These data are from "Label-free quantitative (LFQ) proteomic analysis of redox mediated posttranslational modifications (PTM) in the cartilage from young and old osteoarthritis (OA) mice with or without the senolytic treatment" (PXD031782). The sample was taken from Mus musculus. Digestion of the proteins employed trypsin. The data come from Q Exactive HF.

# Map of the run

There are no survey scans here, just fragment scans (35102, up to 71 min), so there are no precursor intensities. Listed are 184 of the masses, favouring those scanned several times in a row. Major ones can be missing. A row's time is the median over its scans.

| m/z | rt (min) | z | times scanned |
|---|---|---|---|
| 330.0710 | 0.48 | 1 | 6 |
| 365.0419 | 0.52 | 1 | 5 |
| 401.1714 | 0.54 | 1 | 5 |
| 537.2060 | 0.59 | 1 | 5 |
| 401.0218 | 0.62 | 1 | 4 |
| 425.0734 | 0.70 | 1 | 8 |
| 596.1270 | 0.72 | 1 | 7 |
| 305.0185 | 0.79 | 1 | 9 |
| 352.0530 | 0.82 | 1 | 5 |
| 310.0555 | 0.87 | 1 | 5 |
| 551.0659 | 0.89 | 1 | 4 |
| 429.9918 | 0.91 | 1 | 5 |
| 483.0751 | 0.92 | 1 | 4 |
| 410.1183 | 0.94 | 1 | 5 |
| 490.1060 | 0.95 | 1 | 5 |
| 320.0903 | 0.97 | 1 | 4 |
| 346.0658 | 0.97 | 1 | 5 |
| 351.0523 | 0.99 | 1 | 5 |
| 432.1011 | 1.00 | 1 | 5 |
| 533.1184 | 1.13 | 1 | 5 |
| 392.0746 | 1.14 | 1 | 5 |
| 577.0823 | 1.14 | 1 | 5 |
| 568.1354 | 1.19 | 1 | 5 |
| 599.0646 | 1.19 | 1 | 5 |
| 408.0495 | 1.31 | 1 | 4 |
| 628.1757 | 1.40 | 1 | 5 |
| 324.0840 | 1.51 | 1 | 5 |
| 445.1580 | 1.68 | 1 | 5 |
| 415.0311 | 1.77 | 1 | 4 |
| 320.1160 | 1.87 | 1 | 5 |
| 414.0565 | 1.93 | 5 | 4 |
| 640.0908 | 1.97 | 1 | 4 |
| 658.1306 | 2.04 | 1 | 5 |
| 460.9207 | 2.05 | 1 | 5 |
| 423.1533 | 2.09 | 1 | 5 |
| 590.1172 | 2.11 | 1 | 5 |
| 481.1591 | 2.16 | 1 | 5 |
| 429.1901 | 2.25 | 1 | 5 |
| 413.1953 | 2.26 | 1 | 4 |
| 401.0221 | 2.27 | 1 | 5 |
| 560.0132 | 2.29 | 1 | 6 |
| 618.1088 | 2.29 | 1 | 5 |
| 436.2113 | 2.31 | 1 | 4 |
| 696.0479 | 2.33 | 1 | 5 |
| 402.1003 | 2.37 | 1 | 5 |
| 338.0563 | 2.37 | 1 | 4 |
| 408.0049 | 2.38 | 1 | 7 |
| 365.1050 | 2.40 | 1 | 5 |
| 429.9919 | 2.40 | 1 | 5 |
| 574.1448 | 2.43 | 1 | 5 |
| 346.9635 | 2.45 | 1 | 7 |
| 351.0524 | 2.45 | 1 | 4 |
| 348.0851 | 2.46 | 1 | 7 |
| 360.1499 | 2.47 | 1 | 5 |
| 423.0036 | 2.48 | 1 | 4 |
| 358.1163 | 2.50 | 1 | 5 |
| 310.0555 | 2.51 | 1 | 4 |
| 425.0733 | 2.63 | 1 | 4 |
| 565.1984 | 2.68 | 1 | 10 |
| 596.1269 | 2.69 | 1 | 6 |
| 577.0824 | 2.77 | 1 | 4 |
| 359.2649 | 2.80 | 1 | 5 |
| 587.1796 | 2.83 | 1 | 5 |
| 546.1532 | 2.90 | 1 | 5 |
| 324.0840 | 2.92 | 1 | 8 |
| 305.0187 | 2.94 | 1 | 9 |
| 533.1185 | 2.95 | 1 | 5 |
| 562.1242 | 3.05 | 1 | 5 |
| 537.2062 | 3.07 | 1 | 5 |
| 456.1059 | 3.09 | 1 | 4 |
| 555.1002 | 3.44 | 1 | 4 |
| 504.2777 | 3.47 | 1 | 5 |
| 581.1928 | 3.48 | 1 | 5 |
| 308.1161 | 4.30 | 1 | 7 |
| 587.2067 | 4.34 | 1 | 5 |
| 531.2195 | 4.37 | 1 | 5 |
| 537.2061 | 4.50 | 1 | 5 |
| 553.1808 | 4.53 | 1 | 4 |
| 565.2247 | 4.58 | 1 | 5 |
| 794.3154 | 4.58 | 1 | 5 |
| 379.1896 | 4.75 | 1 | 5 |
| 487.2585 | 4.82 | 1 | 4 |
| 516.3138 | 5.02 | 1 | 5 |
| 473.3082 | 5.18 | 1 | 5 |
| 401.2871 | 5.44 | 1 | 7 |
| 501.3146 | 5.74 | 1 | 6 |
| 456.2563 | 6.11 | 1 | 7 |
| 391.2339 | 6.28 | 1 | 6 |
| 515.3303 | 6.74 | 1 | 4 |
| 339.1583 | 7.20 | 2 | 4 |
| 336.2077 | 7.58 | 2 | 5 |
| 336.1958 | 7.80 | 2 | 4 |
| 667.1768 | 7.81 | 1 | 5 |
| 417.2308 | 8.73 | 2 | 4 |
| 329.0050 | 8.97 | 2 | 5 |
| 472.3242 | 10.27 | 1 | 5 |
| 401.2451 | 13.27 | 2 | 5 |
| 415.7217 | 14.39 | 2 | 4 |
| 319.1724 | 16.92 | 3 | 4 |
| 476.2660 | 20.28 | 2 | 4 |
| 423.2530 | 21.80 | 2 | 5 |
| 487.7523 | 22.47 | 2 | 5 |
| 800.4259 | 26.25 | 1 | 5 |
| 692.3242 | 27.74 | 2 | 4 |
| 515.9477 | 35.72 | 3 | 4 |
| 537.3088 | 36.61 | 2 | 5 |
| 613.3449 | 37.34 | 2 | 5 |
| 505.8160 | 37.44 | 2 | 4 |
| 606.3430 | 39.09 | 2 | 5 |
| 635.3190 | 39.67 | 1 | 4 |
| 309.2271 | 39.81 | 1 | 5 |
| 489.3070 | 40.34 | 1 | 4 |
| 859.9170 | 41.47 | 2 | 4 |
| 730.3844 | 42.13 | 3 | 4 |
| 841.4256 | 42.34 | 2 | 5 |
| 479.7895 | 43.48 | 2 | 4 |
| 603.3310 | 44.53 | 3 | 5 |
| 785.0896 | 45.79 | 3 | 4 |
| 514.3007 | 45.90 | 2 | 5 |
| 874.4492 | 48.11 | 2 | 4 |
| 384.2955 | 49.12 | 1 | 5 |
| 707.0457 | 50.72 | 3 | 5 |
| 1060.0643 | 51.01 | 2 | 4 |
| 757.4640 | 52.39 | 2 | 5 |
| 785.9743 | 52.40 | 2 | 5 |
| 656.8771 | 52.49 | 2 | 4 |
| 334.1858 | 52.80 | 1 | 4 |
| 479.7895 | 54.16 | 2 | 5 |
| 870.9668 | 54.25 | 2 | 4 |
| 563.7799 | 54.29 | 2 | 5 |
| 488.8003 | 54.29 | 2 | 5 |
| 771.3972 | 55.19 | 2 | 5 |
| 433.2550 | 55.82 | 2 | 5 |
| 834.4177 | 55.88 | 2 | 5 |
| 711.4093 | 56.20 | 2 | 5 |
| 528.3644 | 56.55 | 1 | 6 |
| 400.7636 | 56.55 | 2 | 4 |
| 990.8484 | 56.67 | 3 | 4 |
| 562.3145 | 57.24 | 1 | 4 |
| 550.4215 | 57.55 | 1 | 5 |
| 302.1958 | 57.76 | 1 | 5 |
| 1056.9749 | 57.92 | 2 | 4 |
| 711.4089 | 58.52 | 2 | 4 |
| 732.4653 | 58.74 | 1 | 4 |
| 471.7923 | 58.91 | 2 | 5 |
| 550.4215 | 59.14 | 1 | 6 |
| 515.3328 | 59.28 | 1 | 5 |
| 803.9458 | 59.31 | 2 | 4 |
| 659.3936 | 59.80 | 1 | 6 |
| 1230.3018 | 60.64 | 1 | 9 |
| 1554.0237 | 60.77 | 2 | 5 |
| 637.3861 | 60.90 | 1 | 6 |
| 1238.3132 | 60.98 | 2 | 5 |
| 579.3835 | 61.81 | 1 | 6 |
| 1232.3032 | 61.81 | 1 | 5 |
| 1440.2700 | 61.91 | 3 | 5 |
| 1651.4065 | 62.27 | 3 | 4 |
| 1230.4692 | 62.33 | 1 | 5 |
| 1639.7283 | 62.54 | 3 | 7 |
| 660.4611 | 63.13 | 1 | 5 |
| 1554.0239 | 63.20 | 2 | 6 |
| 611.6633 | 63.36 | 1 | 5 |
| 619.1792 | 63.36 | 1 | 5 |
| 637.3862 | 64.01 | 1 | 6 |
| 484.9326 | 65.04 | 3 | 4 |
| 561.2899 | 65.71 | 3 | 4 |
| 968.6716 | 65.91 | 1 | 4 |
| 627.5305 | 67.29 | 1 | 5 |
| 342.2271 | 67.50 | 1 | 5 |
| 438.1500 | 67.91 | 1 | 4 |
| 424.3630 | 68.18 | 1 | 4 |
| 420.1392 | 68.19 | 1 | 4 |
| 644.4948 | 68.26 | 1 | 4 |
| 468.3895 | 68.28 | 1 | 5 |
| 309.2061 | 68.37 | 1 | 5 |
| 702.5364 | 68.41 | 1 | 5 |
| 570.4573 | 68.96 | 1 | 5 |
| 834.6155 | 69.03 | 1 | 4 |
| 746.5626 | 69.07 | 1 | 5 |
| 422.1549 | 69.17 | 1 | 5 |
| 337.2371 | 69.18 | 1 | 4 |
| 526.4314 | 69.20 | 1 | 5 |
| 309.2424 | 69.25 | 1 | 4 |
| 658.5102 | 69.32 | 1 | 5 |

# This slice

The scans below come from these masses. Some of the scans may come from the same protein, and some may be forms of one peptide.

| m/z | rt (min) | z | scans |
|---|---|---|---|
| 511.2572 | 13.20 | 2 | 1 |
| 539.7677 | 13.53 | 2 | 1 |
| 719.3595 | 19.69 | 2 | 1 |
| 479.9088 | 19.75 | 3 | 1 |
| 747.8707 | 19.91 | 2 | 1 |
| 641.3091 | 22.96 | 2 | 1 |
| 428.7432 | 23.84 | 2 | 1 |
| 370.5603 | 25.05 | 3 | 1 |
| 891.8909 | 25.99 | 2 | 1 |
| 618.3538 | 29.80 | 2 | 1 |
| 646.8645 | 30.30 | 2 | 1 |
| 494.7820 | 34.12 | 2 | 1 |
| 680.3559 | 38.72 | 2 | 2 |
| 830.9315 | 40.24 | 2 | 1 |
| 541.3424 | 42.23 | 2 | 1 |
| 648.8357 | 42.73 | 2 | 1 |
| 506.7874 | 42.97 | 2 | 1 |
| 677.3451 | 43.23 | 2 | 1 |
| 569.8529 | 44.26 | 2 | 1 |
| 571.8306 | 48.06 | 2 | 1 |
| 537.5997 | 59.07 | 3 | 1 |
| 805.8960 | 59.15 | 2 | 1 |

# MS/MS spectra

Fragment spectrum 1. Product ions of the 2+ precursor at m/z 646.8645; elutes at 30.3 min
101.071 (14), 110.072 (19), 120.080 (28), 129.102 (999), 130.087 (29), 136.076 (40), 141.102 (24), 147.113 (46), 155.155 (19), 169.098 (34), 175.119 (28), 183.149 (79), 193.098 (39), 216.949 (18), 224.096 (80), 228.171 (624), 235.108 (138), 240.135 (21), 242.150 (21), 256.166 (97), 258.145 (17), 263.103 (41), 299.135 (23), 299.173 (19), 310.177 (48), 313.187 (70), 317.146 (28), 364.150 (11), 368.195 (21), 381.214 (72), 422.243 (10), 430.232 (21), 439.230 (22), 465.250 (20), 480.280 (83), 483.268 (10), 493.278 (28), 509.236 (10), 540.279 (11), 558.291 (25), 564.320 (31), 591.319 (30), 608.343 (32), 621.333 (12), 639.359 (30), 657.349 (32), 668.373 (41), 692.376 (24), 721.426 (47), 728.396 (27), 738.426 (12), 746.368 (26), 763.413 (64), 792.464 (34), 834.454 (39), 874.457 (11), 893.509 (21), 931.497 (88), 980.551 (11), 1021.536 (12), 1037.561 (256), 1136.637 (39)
What each peak is: y1+ 147.113, y2+ 310.177, y3+ 381.214, y4+ 480.280, y5+ 608.343, y6+ 721.426, y7+ 792.464, y8+ 893.509, y9+ 980.551, y10+ 1037.561, y11+ 1136.637, b2+ 256.166, b3+ 313.187, y1-NH3+ 130.087, y5-NH3+ 591.319, a1+ 129.102, a2+ 228.171, int. AY 235.108, int. LQ 242.150, int. QVA 299.173, int. GSTA 317.146, Imm-Q 101.071, Imm-Y 136.076
Putative peptide: [Carbamidomethyl]-VVGSTALQVAYK
Confidence: 0.90
Not ruled out: none close

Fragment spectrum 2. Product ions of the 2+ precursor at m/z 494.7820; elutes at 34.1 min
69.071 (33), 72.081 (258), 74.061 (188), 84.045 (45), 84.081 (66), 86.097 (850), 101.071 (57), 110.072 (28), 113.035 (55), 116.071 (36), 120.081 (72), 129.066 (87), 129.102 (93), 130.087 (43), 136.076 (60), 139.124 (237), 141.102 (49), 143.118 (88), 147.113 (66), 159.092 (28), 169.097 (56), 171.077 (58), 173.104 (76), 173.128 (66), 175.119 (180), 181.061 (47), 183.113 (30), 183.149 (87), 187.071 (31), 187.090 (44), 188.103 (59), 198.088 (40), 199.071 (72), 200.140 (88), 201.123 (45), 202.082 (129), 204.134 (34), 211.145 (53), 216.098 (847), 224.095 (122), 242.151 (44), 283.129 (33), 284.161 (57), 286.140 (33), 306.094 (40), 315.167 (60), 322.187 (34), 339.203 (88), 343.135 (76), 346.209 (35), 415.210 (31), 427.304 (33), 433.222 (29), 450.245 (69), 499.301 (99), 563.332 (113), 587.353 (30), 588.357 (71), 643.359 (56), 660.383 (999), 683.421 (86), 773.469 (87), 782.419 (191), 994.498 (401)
What each peak is: y1+ 175.119, y2+ 322.187, y3+ 450.245, y4+ 563.332, y5+ 660.383, y6+ 773.469, b2+ 216.098, y3-NH3+ 433.222, y5-NH3+ 643.359, b2-H2O+ 198.088, b2-NH3+ 199.071, a1+ 74.061, a2+ 188.103, int. IP-CO 183.149, int. IP 211.145, int. LQ 242.151, int. PLQ 339.203, Imm-Q-NH3 84.045, Imm-L/I 86.097, Imm-Q 101.071, Imm-F 120.081
Putative peptide: TNIPLQFR
Confidence: 0.99
Not ruled out: none close

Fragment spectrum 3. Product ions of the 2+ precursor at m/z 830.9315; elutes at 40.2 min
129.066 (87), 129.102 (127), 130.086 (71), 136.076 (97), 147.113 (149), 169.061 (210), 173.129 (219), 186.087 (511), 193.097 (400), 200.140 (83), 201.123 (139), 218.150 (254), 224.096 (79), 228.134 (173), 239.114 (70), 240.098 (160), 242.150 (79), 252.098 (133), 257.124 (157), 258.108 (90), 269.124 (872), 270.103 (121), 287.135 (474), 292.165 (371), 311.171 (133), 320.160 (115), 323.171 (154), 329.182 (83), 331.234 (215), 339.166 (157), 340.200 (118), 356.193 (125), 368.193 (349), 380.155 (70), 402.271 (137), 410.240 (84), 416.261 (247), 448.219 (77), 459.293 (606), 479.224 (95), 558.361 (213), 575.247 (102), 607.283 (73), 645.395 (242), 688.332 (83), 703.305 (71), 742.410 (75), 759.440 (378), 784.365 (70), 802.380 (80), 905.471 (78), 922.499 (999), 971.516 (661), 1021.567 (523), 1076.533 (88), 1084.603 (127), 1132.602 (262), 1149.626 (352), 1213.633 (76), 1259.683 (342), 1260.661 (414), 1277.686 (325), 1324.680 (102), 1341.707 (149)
What each peak is: y4+ 416.261, y9+ 971.516, y10+ 1084.603, y11+ 1213.633, y12+ 1341.707, b2+ 320.160, b3+ 448.219, y12-NH3+ 1324.680, a1+ 193.097, a2+ 292.165, Imm-Y 136.076
Putative peptide: [Carbamidomethyl]-YVQELPLETDGALR
Confidence: 0.35
Not ruled out: none close

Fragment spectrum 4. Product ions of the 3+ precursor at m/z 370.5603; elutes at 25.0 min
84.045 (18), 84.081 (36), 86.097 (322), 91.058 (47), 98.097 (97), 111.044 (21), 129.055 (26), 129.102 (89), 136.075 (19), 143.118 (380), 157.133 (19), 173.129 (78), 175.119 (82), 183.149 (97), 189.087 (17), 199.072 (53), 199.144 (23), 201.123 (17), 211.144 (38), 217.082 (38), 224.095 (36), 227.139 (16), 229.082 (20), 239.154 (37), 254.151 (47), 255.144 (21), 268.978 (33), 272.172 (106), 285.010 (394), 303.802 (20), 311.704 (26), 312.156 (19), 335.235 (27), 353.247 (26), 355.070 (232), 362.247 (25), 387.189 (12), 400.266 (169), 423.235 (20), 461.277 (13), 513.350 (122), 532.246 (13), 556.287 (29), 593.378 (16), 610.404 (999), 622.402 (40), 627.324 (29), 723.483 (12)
What each peak is: y1+ 175.119, y2+ 272.172, y3+ 400.266, y4+ 513.350, y5+ 610.404, y6+ 723.483, y6++ 362.247, b3+ 387.189, y2-NH3+ 255.144, y5-NH3+ 593.378, y8-H2O++ 461.277, a1+ 143.118, int. SL-CO 173.129, int. LP-CO 183.149, int. ES-CO 189.087, int. ES-H2O 199.072, int. SL 201.123, int. LP 211.144, int. ES 217.082, Imm-E-H2O 84.045, Imm-K-NH3 84.081, Imm-L/I 86.097
Putative peptide: [Carbamidomethyl]-IESLPIKPR
Confidence: 0.70
Not ruled out: none close

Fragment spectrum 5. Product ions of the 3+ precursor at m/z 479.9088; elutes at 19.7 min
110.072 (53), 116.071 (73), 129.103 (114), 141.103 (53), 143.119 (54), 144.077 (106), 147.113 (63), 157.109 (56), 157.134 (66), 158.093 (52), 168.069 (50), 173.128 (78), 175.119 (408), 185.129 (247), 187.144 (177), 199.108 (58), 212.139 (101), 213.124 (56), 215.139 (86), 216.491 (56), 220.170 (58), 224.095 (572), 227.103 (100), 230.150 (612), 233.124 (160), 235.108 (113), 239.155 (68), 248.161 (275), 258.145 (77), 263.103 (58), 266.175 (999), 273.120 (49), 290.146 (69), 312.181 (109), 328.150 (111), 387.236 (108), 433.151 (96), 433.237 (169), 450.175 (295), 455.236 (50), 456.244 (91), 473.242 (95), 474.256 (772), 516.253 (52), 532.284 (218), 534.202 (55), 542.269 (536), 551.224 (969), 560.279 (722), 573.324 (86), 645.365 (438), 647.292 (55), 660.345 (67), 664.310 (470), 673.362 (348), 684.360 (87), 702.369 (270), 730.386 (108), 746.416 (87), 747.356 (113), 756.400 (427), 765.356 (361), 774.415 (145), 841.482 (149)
What each peak is: y1+ 175.119, y2+ 290.146, y3+ 450.175, y4+ 551.224, y5+ 664.310, y6+ 765.356, b4+ 473.242, b5+ 560.279, b6+ 673.362, b7+ 774.415, y1-H2O+ 157.109, y1-NH3+ 158.093, y2-NH3+ 273.120, y3-NH3+ 433.151, y4-NH3+ 534.202, b4-H2O+ 455.236, b5-H2O+ 542.269, b7-H2O+ 756.400, a5+ 532.284, a6+ 645.365, a7+ 746.416, int. LT-CO 187.144, int. LT 215.139
Putative peptide: RQSTSLTLTC[Carbamidomethyl]DR
Confidence: 0.99
Not ruled out: none close

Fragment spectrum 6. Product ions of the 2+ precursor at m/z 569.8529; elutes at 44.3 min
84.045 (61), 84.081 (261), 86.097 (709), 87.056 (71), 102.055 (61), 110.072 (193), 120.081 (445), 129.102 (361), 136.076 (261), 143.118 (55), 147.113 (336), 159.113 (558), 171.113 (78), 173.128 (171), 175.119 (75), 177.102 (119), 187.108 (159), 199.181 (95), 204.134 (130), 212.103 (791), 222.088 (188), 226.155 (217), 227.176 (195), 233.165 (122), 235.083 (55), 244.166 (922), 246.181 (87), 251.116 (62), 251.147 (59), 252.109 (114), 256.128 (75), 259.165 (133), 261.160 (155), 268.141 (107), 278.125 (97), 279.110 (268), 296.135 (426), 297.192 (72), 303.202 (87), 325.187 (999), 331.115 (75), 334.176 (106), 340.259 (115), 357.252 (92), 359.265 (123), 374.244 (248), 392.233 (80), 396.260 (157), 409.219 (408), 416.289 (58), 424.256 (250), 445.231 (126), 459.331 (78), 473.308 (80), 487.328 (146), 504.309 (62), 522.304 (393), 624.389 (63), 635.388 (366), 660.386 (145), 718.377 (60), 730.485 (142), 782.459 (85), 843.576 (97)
What each peak is: y1+ 147.113, y2+ 244.166, y3+ 357.252, y6+ 730.485, y7+ 843.576, b2+ 296.135, b3+ 409.219, b4+ 522.304, b5+ 635.388, b6+ 782.459, y1-H2O+ 129.102, y2-H2O+ 226.155, b2-H2O+ 278.125, a2+ 268.141, int. ILL 340.259, int. LLF 374.244, int. ILLF 487.328, Imm-K-NH3 84.081, Imm-L/I 86.097, Imm-H 110.072, Imm-F 120.081
Putative peptide: TH[Carbamidomethyl]ILLFLPK
Confidence: 0.40
Not ruled out: [Carbamidomethyl]-THILLFLPK (0.35)
Localization is not certain.

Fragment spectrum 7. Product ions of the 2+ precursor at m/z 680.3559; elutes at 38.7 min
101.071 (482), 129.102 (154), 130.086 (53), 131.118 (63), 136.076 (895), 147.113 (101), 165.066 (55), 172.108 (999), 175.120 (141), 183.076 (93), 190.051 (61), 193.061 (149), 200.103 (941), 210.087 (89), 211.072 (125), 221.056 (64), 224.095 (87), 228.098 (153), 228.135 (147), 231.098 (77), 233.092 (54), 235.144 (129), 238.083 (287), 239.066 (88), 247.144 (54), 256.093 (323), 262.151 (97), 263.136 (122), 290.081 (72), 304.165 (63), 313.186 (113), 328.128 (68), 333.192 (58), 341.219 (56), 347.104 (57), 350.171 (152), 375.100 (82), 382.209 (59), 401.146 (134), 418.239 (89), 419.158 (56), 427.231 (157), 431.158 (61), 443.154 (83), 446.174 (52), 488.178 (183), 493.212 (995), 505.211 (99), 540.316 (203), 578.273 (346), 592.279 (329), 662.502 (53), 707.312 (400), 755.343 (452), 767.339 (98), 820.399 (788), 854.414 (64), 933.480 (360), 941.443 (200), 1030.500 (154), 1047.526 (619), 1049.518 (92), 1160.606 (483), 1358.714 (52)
What each peak is: y1+ 175.120, y2+ 262.151, y4+ 418.239, y5+ 578.273, y6+ 707.312, y7+ 820.399, y8+ 933.480, y9+ 1047.526, y10+ 1160.606, b2+ 200.103, b3+ 313.186, b4+ 427.231, b5+ 540.316, y9-NH3+ 1030.500, a1+ 101.071, a2+ 172.108, int. LN 228.135, int. EC[Carbamidomethyl] 290.081, int. LNL 341.219, int. EC[Carbamidomethyl]G 347.104, int. EC[Carbamidomethyl]GV 446.174
Putative peptide: [Carbamidomethyl]-AALNLLEC[Carbamidomethyl]GVSR
Confidence: 0.70
Not ruled out: none close

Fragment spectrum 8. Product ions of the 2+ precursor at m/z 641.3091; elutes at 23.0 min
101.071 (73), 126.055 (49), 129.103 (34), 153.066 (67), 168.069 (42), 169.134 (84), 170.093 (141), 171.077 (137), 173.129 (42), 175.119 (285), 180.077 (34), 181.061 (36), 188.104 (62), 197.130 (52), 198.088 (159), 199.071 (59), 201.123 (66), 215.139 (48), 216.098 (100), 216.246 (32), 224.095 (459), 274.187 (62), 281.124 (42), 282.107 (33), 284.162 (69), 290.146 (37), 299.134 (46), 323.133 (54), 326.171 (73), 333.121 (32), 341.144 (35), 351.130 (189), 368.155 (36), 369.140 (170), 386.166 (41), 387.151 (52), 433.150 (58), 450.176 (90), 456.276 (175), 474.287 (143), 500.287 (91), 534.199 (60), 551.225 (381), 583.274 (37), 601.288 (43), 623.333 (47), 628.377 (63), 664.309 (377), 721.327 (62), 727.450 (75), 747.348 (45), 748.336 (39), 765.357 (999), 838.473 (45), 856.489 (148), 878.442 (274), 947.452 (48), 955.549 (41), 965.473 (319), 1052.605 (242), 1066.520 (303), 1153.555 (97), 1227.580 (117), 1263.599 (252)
Against scan 5, the neutral mass is about 156.10 Da lighter. Recurring here: scan 5's y1+, y2+, y3+, y4+, y5+ and y6+.
What each peak is: y1+ 175.119, y2+ 290.146, y3+ 450.176, y4+ 551.225, y5+ 664.309, y6+ 765.357, y7+ 878.442, y8+ 965.473, y9+ 1066.520, y10+ 1153.555, b2+ 216.098, y3-NH3+ 433.150, y4-NH3+ 534.199, y6-H2O+ 747.348, y6-NH3+ 748.336, b2-H2O+ 198.088, b2-NH3+ 199.071, b3-H2O+ 299.134, b4-H2O+ 386.166, b4-NH3+ 387.151, b6-NH3+ 601.288, a1+ 101.071, a2+ 188.104, int. SL-CO 173.129, int. LT-H2O 197.130, int. SL 201.123, int. LT 215.139
Putative peptide: QSTSLTLTC[Carbamidomethyl]DR
Confidence: 0.99
Not ruled out: none close

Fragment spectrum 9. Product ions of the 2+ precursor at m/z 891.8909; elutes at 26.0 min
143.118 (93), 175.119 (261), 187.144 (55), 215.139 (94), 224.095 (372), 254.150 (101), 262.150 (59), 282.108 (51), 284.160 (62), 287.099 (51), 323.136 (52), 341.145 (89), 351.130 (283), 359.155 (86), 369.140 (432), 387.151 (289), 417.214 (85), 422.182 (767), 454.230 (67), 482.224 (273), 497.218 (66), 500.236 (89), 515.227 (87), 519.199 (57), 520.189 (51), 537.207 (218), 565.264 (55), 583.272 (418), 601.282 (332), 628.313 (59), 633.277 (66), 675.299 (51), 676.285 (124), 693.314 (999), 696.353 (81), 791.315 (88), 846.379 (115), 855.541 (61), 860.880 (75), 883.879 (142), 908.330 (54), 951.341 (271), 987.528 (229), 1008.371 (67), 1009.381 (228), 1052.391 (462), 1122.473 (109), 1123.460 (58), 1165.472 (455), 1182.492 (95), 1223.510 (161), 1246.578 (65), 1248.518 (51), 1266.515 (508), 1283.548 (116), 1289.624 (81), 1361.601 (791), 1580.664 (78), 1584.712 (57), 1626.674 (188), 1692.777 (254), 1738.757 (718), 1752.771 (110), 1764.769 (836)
What each peak is: y1+ 175.119, y2+ 262.150, y3+ 422.182, y4+ 537.207, y5+ 693.314, y9+ 1182.492, y10+ 1283.548, y13+ 1584.712, b4+ 387.151, b5+ 500.236, b6+ 601.282, b11+ 1246.578, b12+ 1361.601, y4-H2O+ 519.199, y5-H2O+ 675.299, y5-NH3+ 676.285, y6-NH3+ 791.315, y7-NH3+ 951.341, y8-NH3+ 1052.391, y9-NH3+ 1165.472, y10-NH3+ 1266.515, y10-H2O++ 633.277, b3-H2O+ 282.108, b4-H2O+ 369.140, b5-H2O+ 482.224, b6-H2O+ 583.272, b7-H2O+ 696.353, a4+ 359.155, int. LT-CO 187.144, int. LT 215.139
Putative peptide: [Gln->pyro-Glu]-QSTSLTLTC[Carbamidomethyl]DRDC[Carbamidomethyl]SR
Confidence: 0.99
Not ruled out: none close

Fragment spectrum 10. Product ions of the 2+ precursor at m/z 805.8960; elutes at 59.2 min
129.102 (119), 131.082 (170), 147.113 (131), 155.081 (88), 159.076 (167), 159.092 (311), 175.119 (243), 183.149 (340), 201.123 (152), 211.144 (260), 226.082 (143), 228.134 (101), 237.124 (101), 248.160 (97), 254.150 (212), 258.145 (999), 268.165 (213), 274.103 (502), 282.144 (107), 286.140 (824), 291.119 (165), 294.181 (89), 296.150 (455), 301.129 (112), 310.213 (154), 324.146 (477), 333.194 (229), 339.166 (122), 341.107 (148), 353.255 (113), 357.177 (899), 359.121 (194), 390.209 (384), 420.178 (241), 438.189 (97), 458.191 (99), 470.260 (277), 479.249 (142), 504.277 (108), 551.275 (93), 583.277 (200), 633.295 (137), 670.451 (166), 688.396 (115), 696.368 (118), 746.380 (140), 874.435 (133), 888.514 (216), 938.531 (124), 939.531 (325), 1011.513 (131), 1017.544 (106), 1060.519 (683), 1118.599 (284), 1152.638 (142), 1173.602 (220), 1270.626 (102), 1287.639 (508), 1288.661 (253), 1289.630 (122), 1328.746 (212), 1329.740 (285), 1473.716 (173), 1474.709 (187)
What each peak is: y1+ 175.119, y4+ 390.209, y6+ 633.295, y7+ 746.380, y8+ 874.435, y9+ 1060.519, y10+ 1173.602, y11+ 1287.639, y12+ 1473.716, b2+ 324.146, b3+ 438.189, b4+ 551.275, y11-NH3+ 1270.626, b3-H2O+ 420.178, a2+ 296.150, int. DSA 274.103, int. IQD 357.177, Imm-W 159.092, y12+ M+1 1474.709
Putative peptide: HWNIWQIQDSAGR
Confidence: 0.99
Not ruled out: none close

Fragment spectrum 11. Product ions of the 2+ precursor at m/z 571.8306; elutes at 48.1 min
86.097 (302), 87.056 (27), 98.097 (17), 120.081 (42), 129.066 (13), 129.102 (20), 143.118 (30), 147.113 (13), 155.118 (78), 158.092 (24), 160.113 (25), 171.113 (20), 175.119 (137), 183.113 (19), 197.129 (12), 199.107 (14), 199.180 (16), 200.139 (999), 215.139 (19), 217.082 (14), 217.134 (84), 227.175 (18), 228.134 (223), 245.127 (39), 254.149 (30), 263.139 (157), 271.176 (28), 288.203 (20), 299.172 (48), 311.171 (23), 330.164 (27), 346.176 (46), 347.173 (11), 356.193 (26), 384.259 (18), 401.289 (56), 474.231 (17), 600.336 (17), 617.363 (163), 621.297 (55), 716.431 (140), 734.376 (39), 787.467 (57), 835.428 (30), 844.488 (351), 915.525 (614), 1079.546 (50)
What each peak is: y1+ 175.119, y2+ 288.203, y3+ 401.289, y5+ 617.363, y6+ 716.431, y7+ 787.467, y8+ 844.488, y9+ 915.525, b2+ 228.134, b3+ 299.172, b4+ 356.193, y1-NH3+ 158.092, y3-NH3+ 384.259, y5-NH3+ 600.336, a1+ 87.056, a2+ 200.139, a3+ 271.176, int. AG 129.066, int. AV-CO 143.118, int. AV 171.113, int. LL-CO 199.180, int. SE 217.082, int. LL 227.175, int. SEL 330.164, Imm-L/I 86.097
Putative peptide: [Carbamidomethyl]-GLAGAVSELLR
Confidence: 0.70
Not ruled out: none close

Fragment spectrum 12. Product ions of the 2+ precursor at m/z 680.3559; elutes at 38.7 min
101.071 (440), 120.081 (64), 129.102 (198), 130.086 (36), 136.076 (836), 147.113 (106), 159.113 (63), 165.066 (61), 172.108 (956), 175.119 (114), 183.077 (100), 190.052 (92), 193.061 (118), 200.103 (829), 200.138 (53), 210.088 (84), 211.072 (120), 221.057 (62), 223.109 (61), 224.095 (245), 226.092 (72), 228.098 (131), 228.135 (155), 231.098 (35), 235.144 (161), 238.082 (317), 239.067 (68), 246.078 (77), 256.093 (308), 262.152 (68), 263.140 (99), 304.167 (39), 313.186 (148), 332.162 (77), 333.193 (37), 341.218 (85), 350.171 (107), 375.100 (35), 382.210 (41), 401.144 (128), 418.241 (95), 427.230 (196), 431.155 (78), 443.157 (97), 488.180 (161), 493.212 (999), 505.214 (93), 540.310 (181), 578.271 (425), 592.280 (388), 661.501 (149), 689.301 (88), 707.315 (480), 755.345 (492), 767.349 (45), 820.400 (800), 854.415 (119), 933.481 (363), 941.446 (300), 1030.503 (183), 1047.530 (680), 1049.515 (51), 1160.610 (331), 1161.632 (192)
What each peak is: y1+ 175.119, y2+ 262.152, y4+ 418.241, y5+ 578.271, y6+ 707.315, y7+ 820.400, y8+ 933.481, y9+ 1047.530, y10+ 1160.610, b2+ 200.103, b3+ 313.186, b4+ 427.230, b5+ 540.310, y6-H2O+ 689.301, y9-NH3+ 1030.503, a1+ 101.071, a2+ 172.108, int. LN-CO 200.138, int. LN 228.135, int. LNL 341.218
Putative peptide: [Carbamidomethyl]-AALNLLEC[Carbamidomethyl]GVSR
Confidence: 0.70
Not ruled out: none close

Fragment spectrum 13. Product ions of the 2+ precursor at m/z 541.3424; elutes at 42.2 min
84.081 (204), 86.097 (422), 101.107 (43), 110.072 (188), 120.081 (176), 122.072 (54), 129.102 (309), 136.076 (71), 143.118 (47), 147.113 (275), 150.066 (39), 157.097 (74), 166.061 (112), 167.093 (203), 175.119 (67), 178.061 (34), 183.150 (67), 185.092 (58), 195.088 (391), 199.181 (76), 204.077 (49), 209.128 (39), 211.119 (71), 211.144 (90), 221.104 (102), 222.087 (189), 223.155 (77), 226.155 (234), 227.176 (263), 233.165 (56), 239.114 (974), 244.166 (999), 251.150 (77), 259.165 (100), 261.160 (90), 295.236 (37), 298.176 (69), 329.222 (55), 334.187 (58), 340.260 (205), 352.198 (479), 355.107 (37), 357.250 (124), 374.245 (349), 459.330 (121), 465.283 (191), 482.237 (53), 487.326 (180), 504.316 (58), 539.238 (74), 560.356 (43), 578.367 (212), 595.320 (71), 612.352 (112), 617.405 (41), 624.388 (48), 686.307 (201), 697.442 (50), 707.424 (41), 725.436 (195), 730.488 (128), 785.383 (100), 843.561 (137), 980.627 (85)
What each peak is: y1+ 147.113, y2+ 244.166, y3+ 357.250, y4+ 504.316, y5+ 617.405, y6+ 730.488, y8+ 980.627, b2+ 239.114, b3+ 352.198, b4+ 465.283, b5+ 578.367, b6+ 725.436, y1-H2O+ 129.102, y2-H2O+ 226.155, b2-H2O+ 221.104, b3-H2O+ 334.187, b5-H2O+ 560.356, b6-H2O+ 707.424, a2+ 211.119, a6+ 697.442, int. LP-CO 183.150, int. IL-CO 199.181, int. LP 211.144, int. HI-CO 223.155, int. IL 227.176, int. LF-CO 233.165, int. HI 251.150, int. LF 261.160, int. ILL 340.260, int. LLF 374.245, int. ILLF 487.326, Imm-K-NH3 84.081, Imm-L/I 86.097, Imm-K 101.107, Imm-H 110.072, Imm-F 120.081
Putative peptide: THILLFLPK
Confidence: 0.99
Not ruled out: none close

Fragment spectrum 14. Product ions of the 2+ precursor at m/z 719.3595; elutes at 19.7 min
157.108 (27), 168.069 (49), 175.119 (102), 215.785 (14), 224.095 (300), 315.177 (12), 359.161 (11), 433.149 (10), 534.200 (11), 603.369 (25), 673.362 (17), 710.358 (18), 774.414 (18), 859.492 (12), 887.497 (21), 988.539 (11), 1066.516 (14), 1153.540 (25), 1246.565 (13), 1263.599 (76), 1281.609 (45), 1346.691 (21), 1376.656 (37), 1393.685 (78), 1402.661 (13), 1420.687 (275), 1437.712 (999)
The same neutral mass as scan 5, at another charge and at about the same time. Shared peaks include scan 5's b6+, b7+ and y1+.
What each peak is: y1+ 175.119, y9+ 1066.516, y10+ 1153.540, y11+ 1281.609, b6+ 673.362, b7+ 774.414, b8+ 887.497, b9+ 988.539, b11+ 1263.599, y1-H2O+ 157.108, y3-NH3+ 433.149, y4-NH3+ 534.200, b11-NH3+ 1246.565, precursor-H2O++ 710.358, precursor+ 1437.712
Putative peptide: RQSTSLTLTC[Carbamidomethyl]DR
Confidence: 0.99
Not ruled out: none close

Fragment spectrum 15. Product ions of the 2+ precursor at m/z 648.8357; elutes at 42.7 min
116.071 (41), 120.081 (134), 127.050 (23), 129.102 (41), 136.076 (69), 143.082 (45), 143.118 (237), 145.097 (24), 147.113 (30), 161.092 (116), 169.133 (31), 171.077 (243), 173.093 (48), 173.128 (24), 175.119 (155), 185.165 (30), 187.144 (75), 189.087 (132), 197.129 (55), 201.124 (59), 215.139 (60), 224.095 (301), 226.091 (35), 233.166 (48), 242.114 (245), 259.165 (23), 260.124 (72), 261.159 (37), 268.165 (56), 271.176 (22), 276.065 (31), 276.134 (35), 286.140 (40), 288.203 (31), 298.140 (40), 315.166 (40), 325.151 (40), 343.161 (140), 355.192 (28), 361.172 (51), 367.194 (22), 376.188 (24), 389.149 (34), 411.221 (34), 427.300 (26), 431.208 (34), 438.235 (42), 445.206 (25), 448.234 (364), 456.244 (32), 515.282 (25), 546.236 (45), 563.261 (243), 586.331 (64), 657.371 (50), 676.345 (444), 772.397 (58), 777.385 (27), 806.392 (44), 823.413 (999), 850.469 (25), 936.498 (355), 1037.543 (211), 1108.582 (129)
What each peak is: y1+ 175.119, y2+ 288.203, y3+ 448.234, y4+ 563.261, y5+ 676.345, y6+ 823.413, y7+ 936.498, y8+ 1037.543, y9+ 1108.582, b2+ 189.087, b3+ 260.124, b4+ 361.172, y2-NH3+ 271.176, y3-NH3+ 431.208, y4-NH3+ 546.236, y6-NH3+ 806.392, b2-H2O+ 171.077, b3-H2O+ 242.114, b4-H2O+ 343.161, b5-H2O+ 456.244, a2+ 161.092, int. AT-CO 145.097, int. AT 173.093, int. TL-CO 187.144, int. TL-H2O 197.129, int. TL 215.139, int. LF-CO 233.166, int. LF 261.159, int. DC[Carbamidomethyl] 276.065, int. FID 376.188, int. IDC[Carbamidomethyl] 389.149, Imm-F 120.081
Putative peptide: TSATLFIDC[Carbamidomethyl]IR
Confidence: 0.99
Not ruled out: none close

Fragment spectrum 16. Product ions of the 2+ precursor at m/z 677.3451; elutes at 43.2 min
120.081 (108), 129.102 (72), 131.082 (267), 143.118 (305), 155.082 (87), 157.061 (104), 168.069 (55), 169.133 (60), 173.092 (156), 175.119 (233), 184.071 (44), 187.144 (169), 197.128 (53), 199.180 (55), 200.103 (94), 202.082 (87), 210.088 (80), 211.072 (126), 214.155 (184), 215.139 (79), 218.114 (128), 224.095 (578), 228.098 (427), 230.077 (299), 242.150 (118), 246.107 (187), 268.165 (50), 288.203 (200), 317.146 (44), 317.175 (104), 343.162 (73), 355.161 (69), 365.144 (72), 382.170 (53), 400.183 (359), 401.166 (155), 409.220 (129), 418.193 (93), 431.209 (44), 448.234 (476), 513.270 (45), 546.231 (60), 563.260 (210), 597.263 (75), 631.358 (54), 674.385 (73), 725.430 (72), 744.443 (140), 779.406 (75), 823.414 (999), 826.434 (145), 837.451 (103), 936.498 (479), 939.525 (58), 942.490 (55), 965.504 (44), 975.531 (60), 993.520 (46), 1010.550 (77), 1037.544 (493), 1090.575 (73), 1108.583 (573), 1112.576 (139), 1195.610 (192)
Compared with scan 15, the neutral mass is about 57.02 Da heavier. The peaks in common include scan 15's y1+, y2+, y3+, y4+, y6+, y7+, y8+ and y9+. Moved by the same mass: scan 15's b2+ to 246.107, b3+ to 317.146, b4+ to 418.193.
What each peak is: y1+ 175.119, y2+ 288.203, y3+ 448.234, y4+ 563.260, y6+ 823.414, y7+ 936.498, y8+ 1037.544, y9+ 1108.583, y10+ 1195.610, b2+ 246.107, b3+ 317.146, b4+ 418.193, y3-NH3+ 431.209, y4-NH3+ 546.231, y9-H2O+ 1090.575, b2-H2O+ 228.098, b4-H2O+ 400.183, b5-H2O+ 513.270, a1+ 131.082, a2+ 218.114, int. AT-H2O 155.082, int. AT 173.092, int. TL-CO 187.144, int. TL-H2O 197.128, int. TL 215.139, Imm-F 120.081
Putative peptide: [Carbamidomethyl]-TSATLFIDC[Carbamidomethyl]IR
Confidence: 0.90
Not ruled out: none close

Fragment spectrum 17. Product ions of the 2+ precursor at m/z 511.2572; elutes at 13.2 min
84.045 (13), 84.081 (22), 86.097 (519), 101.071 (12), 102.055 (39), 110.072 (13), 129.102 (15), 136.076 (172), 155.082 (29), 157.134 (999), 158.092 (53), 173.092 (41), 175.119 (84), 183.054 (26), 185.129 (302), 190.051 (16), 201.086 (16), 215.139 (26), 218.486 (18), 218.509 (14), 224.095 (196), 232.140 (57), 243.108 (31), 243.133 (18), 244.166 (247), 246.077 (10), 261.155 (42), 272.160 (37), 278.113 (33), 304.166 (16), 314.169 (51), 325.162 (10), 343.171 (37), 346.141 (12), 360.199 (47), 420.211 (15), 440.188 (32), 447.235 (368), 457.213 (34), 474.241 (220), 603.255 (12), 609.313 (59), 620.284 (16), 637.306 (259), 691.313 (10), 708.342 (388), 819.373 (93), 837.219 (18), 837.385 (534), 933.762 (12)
What each peak is: y1+ 175.119, y2+ 232.140, y3+ 360.199, y4+ 474.241, y5+ 637.306, y6+ 708.342, y7+ 837.385, b2+ 185.129, b3+ 314.169, y1-NH3+ 158.092, y3-NH3+ 343.171, y4-NH3+ 457.213, y5-NH3+ 620.284, y6-NH3+ 691.313, y7-H2O+ 819.373, a2+ 157.134, int. EA-CO 173.092, int. EA 201.086, int. IE-CO 215.139, int. NQ 243.108, int. IE 243.133, int. YN 278.113, Imm-E-H2O 84.045, Imm-L/I 86.097, Imm-Q 101.071, Imm-E 102.055, Imm-Y 136.076
Putative peptide: AIEAYNQGR
Confidence: 0.99
Not ruled out: none close

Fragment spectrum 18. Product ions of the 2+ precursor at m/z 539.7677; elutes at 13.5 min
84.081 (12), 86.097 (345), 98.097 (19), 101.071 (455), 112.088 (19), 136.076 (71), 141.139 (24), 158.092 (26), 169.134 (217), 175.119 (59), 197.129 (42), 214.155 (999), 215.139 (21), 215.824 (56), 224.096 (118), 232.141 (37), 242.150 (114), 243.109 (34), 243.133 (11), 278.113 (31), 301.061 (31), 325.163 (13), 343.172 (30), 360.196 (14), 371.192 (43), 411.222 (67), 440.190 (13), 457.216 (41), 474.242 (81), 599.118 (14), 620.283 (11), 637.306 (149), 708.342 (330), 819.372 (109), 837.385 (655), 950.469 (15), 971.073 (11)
Compared with scan 17, the neutral mass is about 57.02 Da heavier. Shared peaks include scan 17's y1+, y2+, y3+, y4+, y5+, y6+ and y7+. Moved by the same mass: that scan's b2+ to 242.150, b3+ to 371.192.
What each peak is: y1+ 175.119, y2+ 232.141, y3+ 360.196, y4+ 474.242, y5+ 637.306, y6+ 708.342, y7+ 837.385, y8+ 950.469, b2+ 242.150, b3+ 371.192, y1-NH3+ 158.092, y3-NH3+ 343.172, y4-NH3+ 457.216, y5-NH3+ 620.283, y7-H2O+ 819.372, a1+ 101.071, a2+ 214.155, int. IE-CO 215.139, int. NQ 243.109, int. IE 243.133, int. YN 278.113, Imm-L/I 86.097, Imm-R-NH3 112.088, Imm-Y 136.076
Putative peptide: [Carbamidomethyl]-AIEAYNQGR
Confidence: 0.85
Not ruled out: none close

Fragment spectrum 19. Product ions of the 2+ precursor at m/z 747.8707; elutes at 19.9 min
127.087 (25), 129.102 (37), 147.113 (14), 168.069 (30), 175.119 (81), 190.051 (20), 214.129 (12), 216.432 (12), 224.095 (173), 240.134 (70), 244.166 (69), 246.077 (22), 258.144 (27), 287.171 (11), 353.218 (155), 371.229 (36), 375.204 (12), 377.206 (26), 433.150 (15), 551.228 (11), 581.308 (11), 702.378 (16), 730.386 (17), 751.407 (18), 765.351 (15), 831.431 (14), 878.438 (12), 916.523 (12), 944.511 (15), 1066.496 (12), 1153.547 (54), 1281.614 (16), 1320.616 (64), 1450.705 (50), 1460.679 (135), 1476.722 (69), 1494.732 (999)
What each peak is: y1+ 175.119, y4+ 551.228, y6+ 765.351, y7+ 878.438, y10+ 1153.547, y11+ 1281.614, b1+ 214.129, b6+ 730.386, b7+ 831.431, b8+ 944.511, b11+ 1320.616, y3-NH3+ 433.150, a8+ 916.523, precursor+ 1494.732
Putative peptide: [Carbamidomethyl]-RQSTSLTLTC[Carbamidomethyl]DR
Confidence: 0.40
Not ruled out: none close

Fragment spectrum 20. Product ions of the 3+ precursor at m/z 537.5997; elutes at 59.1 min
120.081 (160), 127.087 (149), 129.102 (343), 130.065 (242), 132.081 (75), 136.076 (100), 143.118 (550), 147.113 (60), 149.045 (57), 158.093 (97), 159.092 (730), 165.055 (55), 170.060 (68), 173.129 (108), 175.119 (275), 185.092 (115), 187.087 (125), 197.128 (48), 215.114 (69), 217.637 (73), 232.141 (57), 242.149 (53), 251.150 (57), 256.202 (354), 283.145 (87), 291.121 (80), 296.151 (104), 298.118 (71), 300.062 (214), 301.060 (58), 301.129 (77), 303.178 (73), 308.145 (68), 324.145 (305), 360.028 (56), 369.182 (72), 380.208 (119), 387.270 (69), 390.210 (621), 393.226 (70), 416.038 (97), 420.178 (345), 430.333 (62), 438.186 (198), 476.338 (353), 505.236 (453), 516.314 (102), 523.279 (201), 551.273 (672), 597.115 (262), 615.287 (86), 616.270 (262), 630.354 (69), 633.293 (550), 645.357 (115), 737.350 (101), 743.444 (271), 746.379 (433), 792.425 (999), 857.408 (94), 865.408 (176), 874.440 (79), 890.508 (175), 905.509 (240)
The same neutral mass as scan 10, at another charge and at about the same time. Shared peaks include that scan's b2+, b3+, b4+, y1+, y4+, y6+, y7+ and y8+.
What each peak is: y1+ 175.119, y2+ 232.141, y3+ 303.178, y4+ 390.210, y5+ 505.236, y6+ 633.293, y7+ 746.379, y8+ 874.440, b2+ 324.145, b3+ 438.186, b4+ 551.273, b5+ 737.350, b5++ 369.182, b6+ 865.408, y1-NH3+ 158.093, y2-NH3+ 215.114, y6-H2O+ 615.287, y6-NH3+ 616.270, y6-H2O++ 308.145, y8-NH3+ 857.408, b3-H2O+ 420.178, a2+ 296.151, a4+ 523.279, int. QI 242.149, int. WN 301.129, Imm-W 159.092
Putative peptide: HWNIWQIQDSAGR
Confidence: 0.99
Not ruled out: none close

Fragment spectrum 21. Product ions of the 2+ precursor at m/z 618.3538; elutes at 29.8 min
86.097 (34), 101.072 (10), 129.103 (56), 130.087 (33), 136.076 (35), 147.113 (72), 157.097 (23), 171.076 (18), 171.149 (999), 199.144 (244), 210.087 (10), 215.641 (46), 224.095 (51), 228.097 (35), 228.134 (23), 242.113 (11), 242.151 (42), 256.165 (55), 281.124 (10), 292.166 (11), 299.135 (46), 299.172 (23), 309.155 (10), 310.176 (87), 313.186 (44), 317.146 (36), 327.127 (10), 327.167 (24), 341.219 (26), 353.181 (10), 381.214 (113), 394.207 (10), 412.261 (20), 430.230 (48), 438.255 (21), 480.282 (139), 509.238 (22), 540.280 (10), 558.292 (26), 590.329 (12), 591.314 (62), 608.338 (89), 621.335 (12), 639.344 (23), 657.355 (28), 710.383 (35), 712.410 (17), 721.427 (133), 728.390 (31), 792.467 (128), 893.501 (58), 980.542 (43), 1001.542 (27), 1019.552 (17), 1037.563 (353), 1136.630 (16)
Against scan 1, the neutral mass is about 57.02 Da lighter. The peaks in common include that scan's y4+, y5+, y6+, y7+, y8+, y9+, y10+ and y11+. Moved by the same mass: scan 1's b2+ to 199.144, b3+ to 256.165.
What each peak is: y1+ 147.113, y2+ 310.176, y3+ 381.214, y4+ 480.282, y5+ 608.338, y6+ 721.427, y7+ 792.467, y8+ 893.501, y9+ 980.542, y10+ 1037.563, y11+ 1136.630, b2+ 199.144, b3+ 256.165, y1-H2O+ 129.103, y1-NH3+ 130.087, y2-H2O+ 292.166, y5-NH3+ 591.314, y8-H2O++ 438.255, y10-H2O+ 1019.552, a2+ 171.149, int. VG 157.097, int. QV 228.134, int. LQ 242.151, int. QVA 299.172, int. ALQ 313.186, int. GSTA 317.146, int. LQV 341.219, Imm-L/I 86.097, Imm-Q 101.072, Imm-Y 136.076
Putative peptide: VVGSTALQVAYK
Confidence: 0.99
Not ruled out: none close

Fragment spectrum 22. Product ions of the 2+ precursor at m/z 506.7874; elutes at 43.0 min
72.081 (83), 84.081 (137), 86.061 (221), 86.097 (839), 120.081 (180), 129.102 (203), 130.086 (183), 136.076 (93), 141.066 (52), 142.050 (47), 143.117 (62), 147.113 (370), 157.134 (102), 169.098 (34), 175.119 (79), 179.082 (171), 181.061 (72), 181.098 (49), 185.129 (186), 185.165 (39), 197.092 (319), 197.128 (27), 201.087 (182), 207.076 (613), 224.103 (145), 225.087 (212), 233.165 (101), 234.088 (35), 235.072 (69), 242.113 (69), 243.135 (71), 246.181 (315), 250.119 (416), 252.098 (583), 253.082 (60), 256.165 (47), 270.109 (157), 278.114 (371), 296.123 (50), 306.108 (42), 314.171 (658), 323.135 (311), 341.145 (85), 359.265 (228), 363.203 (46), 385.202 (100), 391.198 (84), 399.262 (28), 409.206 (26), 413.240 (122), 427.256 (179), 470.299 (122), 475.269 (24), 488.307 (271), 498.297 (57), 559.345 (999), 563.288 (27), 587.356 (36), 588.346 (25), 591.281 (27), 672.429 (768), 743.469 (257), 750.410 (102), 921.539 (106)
What each peak is: y1+ 147.113, y2+ 246.181, y3+ 359.265, y4+ 488.307, y5+ 559.345, y6+ 672.429, b3+ 341.145, y1-H2O+ 129.102, y1-NH3+ 130.086, y4-H2O+ 470.299, b3-H2O+ 323.135, int. LAE 314.171, int. AELV 413.240, int. LAEL 427.256, Imm-V 72.081, Imm-K-NH3 84.081, Imm-L/I 86.097
Putative peptide: QDPLAELVK
Confidence: 0.99
Not ruled out: none close

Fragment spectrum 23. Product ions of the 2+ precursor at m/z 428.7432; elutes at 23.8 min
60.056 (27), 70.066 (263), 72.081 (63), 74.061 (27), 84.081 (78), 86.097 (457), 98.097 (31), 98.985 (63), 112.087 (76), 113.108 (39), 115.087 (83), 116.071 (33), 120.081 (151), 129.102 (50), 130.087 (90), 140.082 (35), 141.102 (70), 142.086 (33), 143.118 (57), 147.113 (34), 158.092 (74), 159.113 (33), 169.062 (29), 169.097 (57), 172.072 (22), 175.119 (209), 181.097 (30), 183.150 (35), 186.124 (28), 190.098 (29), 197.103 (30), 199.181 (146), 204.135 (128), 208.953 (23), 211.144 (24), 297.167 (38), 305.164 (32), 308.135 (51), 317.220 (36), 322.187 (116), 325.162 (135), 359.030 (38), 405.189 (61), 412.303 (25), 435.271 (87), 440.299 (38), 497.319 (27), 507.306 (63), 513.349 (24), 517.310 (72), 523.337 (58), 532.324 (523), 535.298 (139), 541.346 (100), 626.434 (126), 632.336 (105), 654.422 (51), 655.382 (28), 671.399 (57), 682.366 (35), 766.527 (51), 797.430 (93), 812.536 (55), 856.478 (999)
What each peak is: y1+ 175.119, y2+ 322.187, y3+ 435.271, y4+ 532.324, b2+ 169.062, b3+ 325.162, b5+ 535.298, b6+ 682.366, y1-NH3+ 158.092, y2-NH3+ 305.164, y5-NH3+ 671.399, b3-NH3+ 308.135, b4-NH3+ 405.189, a3+ 297.167, a5+ 507.306, precursor+ 856.478, int. PL-CO 183.150, int. PL 211.144, Imm-P 70.066, Imm-L/I 86.097, Imm-R-NH3 112.087, Imm-F 120.081
Putative peptide: [Gln->pyro-Glu]-QGRPLFR
Confidence: 0.99
Not ruled out: none close

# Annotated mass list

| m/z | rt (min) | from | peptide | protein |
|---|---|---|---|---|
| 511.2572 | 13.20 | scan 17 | AIEAYNQGR | Ngp |
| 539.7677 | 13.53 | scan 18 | [Carbamidomethyl]-AIEAYNQGR | Ngp |
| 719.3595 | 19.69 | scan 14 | RQSTSLTLTC[Carbamidomethyl]DR | Ngp |
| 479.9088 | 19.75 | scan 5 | RQSTSLTLTC[Carbamidomethyl]DR | Ngp |
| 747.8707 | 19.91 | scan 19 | [Carbamidomethyl]-RQSTSLTLTC[Carbamidomethyl]DR (only a guess) | Ngp, if the peptide is right |
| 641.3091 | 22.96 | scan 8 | QSTSLTLTC[Carbamidomethyl]DR | Ngp |
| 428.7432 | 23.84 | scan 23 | [Gln->pyro-Glu]-QGRPLFR | Ngp |
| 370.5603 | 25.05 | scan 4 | [Carbamidomethyl]-IESLPIKPR (uncertain) | Col9a1, if the peptide is right |
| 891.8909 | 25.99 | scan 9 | [Gln->pyro-Glu]-QSTSLTLTC[Carbamidomethyl]DRDC[Carbamidomethyl]SR | Ngp |
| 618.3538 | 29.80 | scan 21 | VVGSTALQVAYK | Col9a1 |
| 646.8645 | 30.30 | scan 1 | [Carbamidomethyl]-VVGSTALQVAYK | Col9a1 |
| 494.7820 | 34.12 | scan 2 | TNIPLQFR | Ngp |
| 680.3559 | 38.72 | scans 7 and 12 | [Carbamidomethyl]-AALNLLEC[Carbamidomethyl]GVSR (uncertain) | Pglyrp1, if the peptide is right |
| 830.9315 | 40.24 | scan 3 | [Carbamidomethyl]-YVQELPLETDGALR (only a guess) | Vwa5a, if the peptide is right |
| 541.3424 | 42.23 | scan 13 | THILLFLPK | P4hb |
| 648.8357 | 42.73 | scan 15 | TSATLFIDC[Carbamidomethyl]IR | Col9a1 |
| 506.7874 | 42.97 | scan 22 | QDPLAELVK | Srbd1 |
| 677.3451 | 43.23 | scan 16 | [Carbamidomethyl]-TSATLFIDC[Carbamidomethyl]IR | Col9a1 |
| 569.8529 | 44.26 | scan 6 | TH[Carbamidomethyl]ILLFLPK (only a guess) | P4hb, if the peptide is right |
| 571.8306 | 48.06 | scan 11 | [Carbamidomethyl]-GLAGAVSELLR (uncertain) | Tln1, if the peptide is right |
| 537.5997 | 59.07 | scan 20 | HWNIWQIQDSAGR | Col9a1 |
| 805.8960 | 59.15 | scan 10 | HWNIWQIQDSAGR | Col9a1 |

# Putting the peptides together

- Scans 1, 10, 15, 16, 20 and 21: 3 peptides of Collagen alpha-1(IX) chain (Col9a1, Q05722). These scans cover residues 77-88, 127-139 and 190-200 of its 921 residues. Scan 4 may belong here too.
- Scans 2, 5, 8, 9, 14, 17, 18 and 23: 6 peptides of Neutrophilic granule protein (Ngp, O08692). These scans cover residues 34-49, 63-70 and 106-121 of its 167 residues. Scan 19 may belong here too.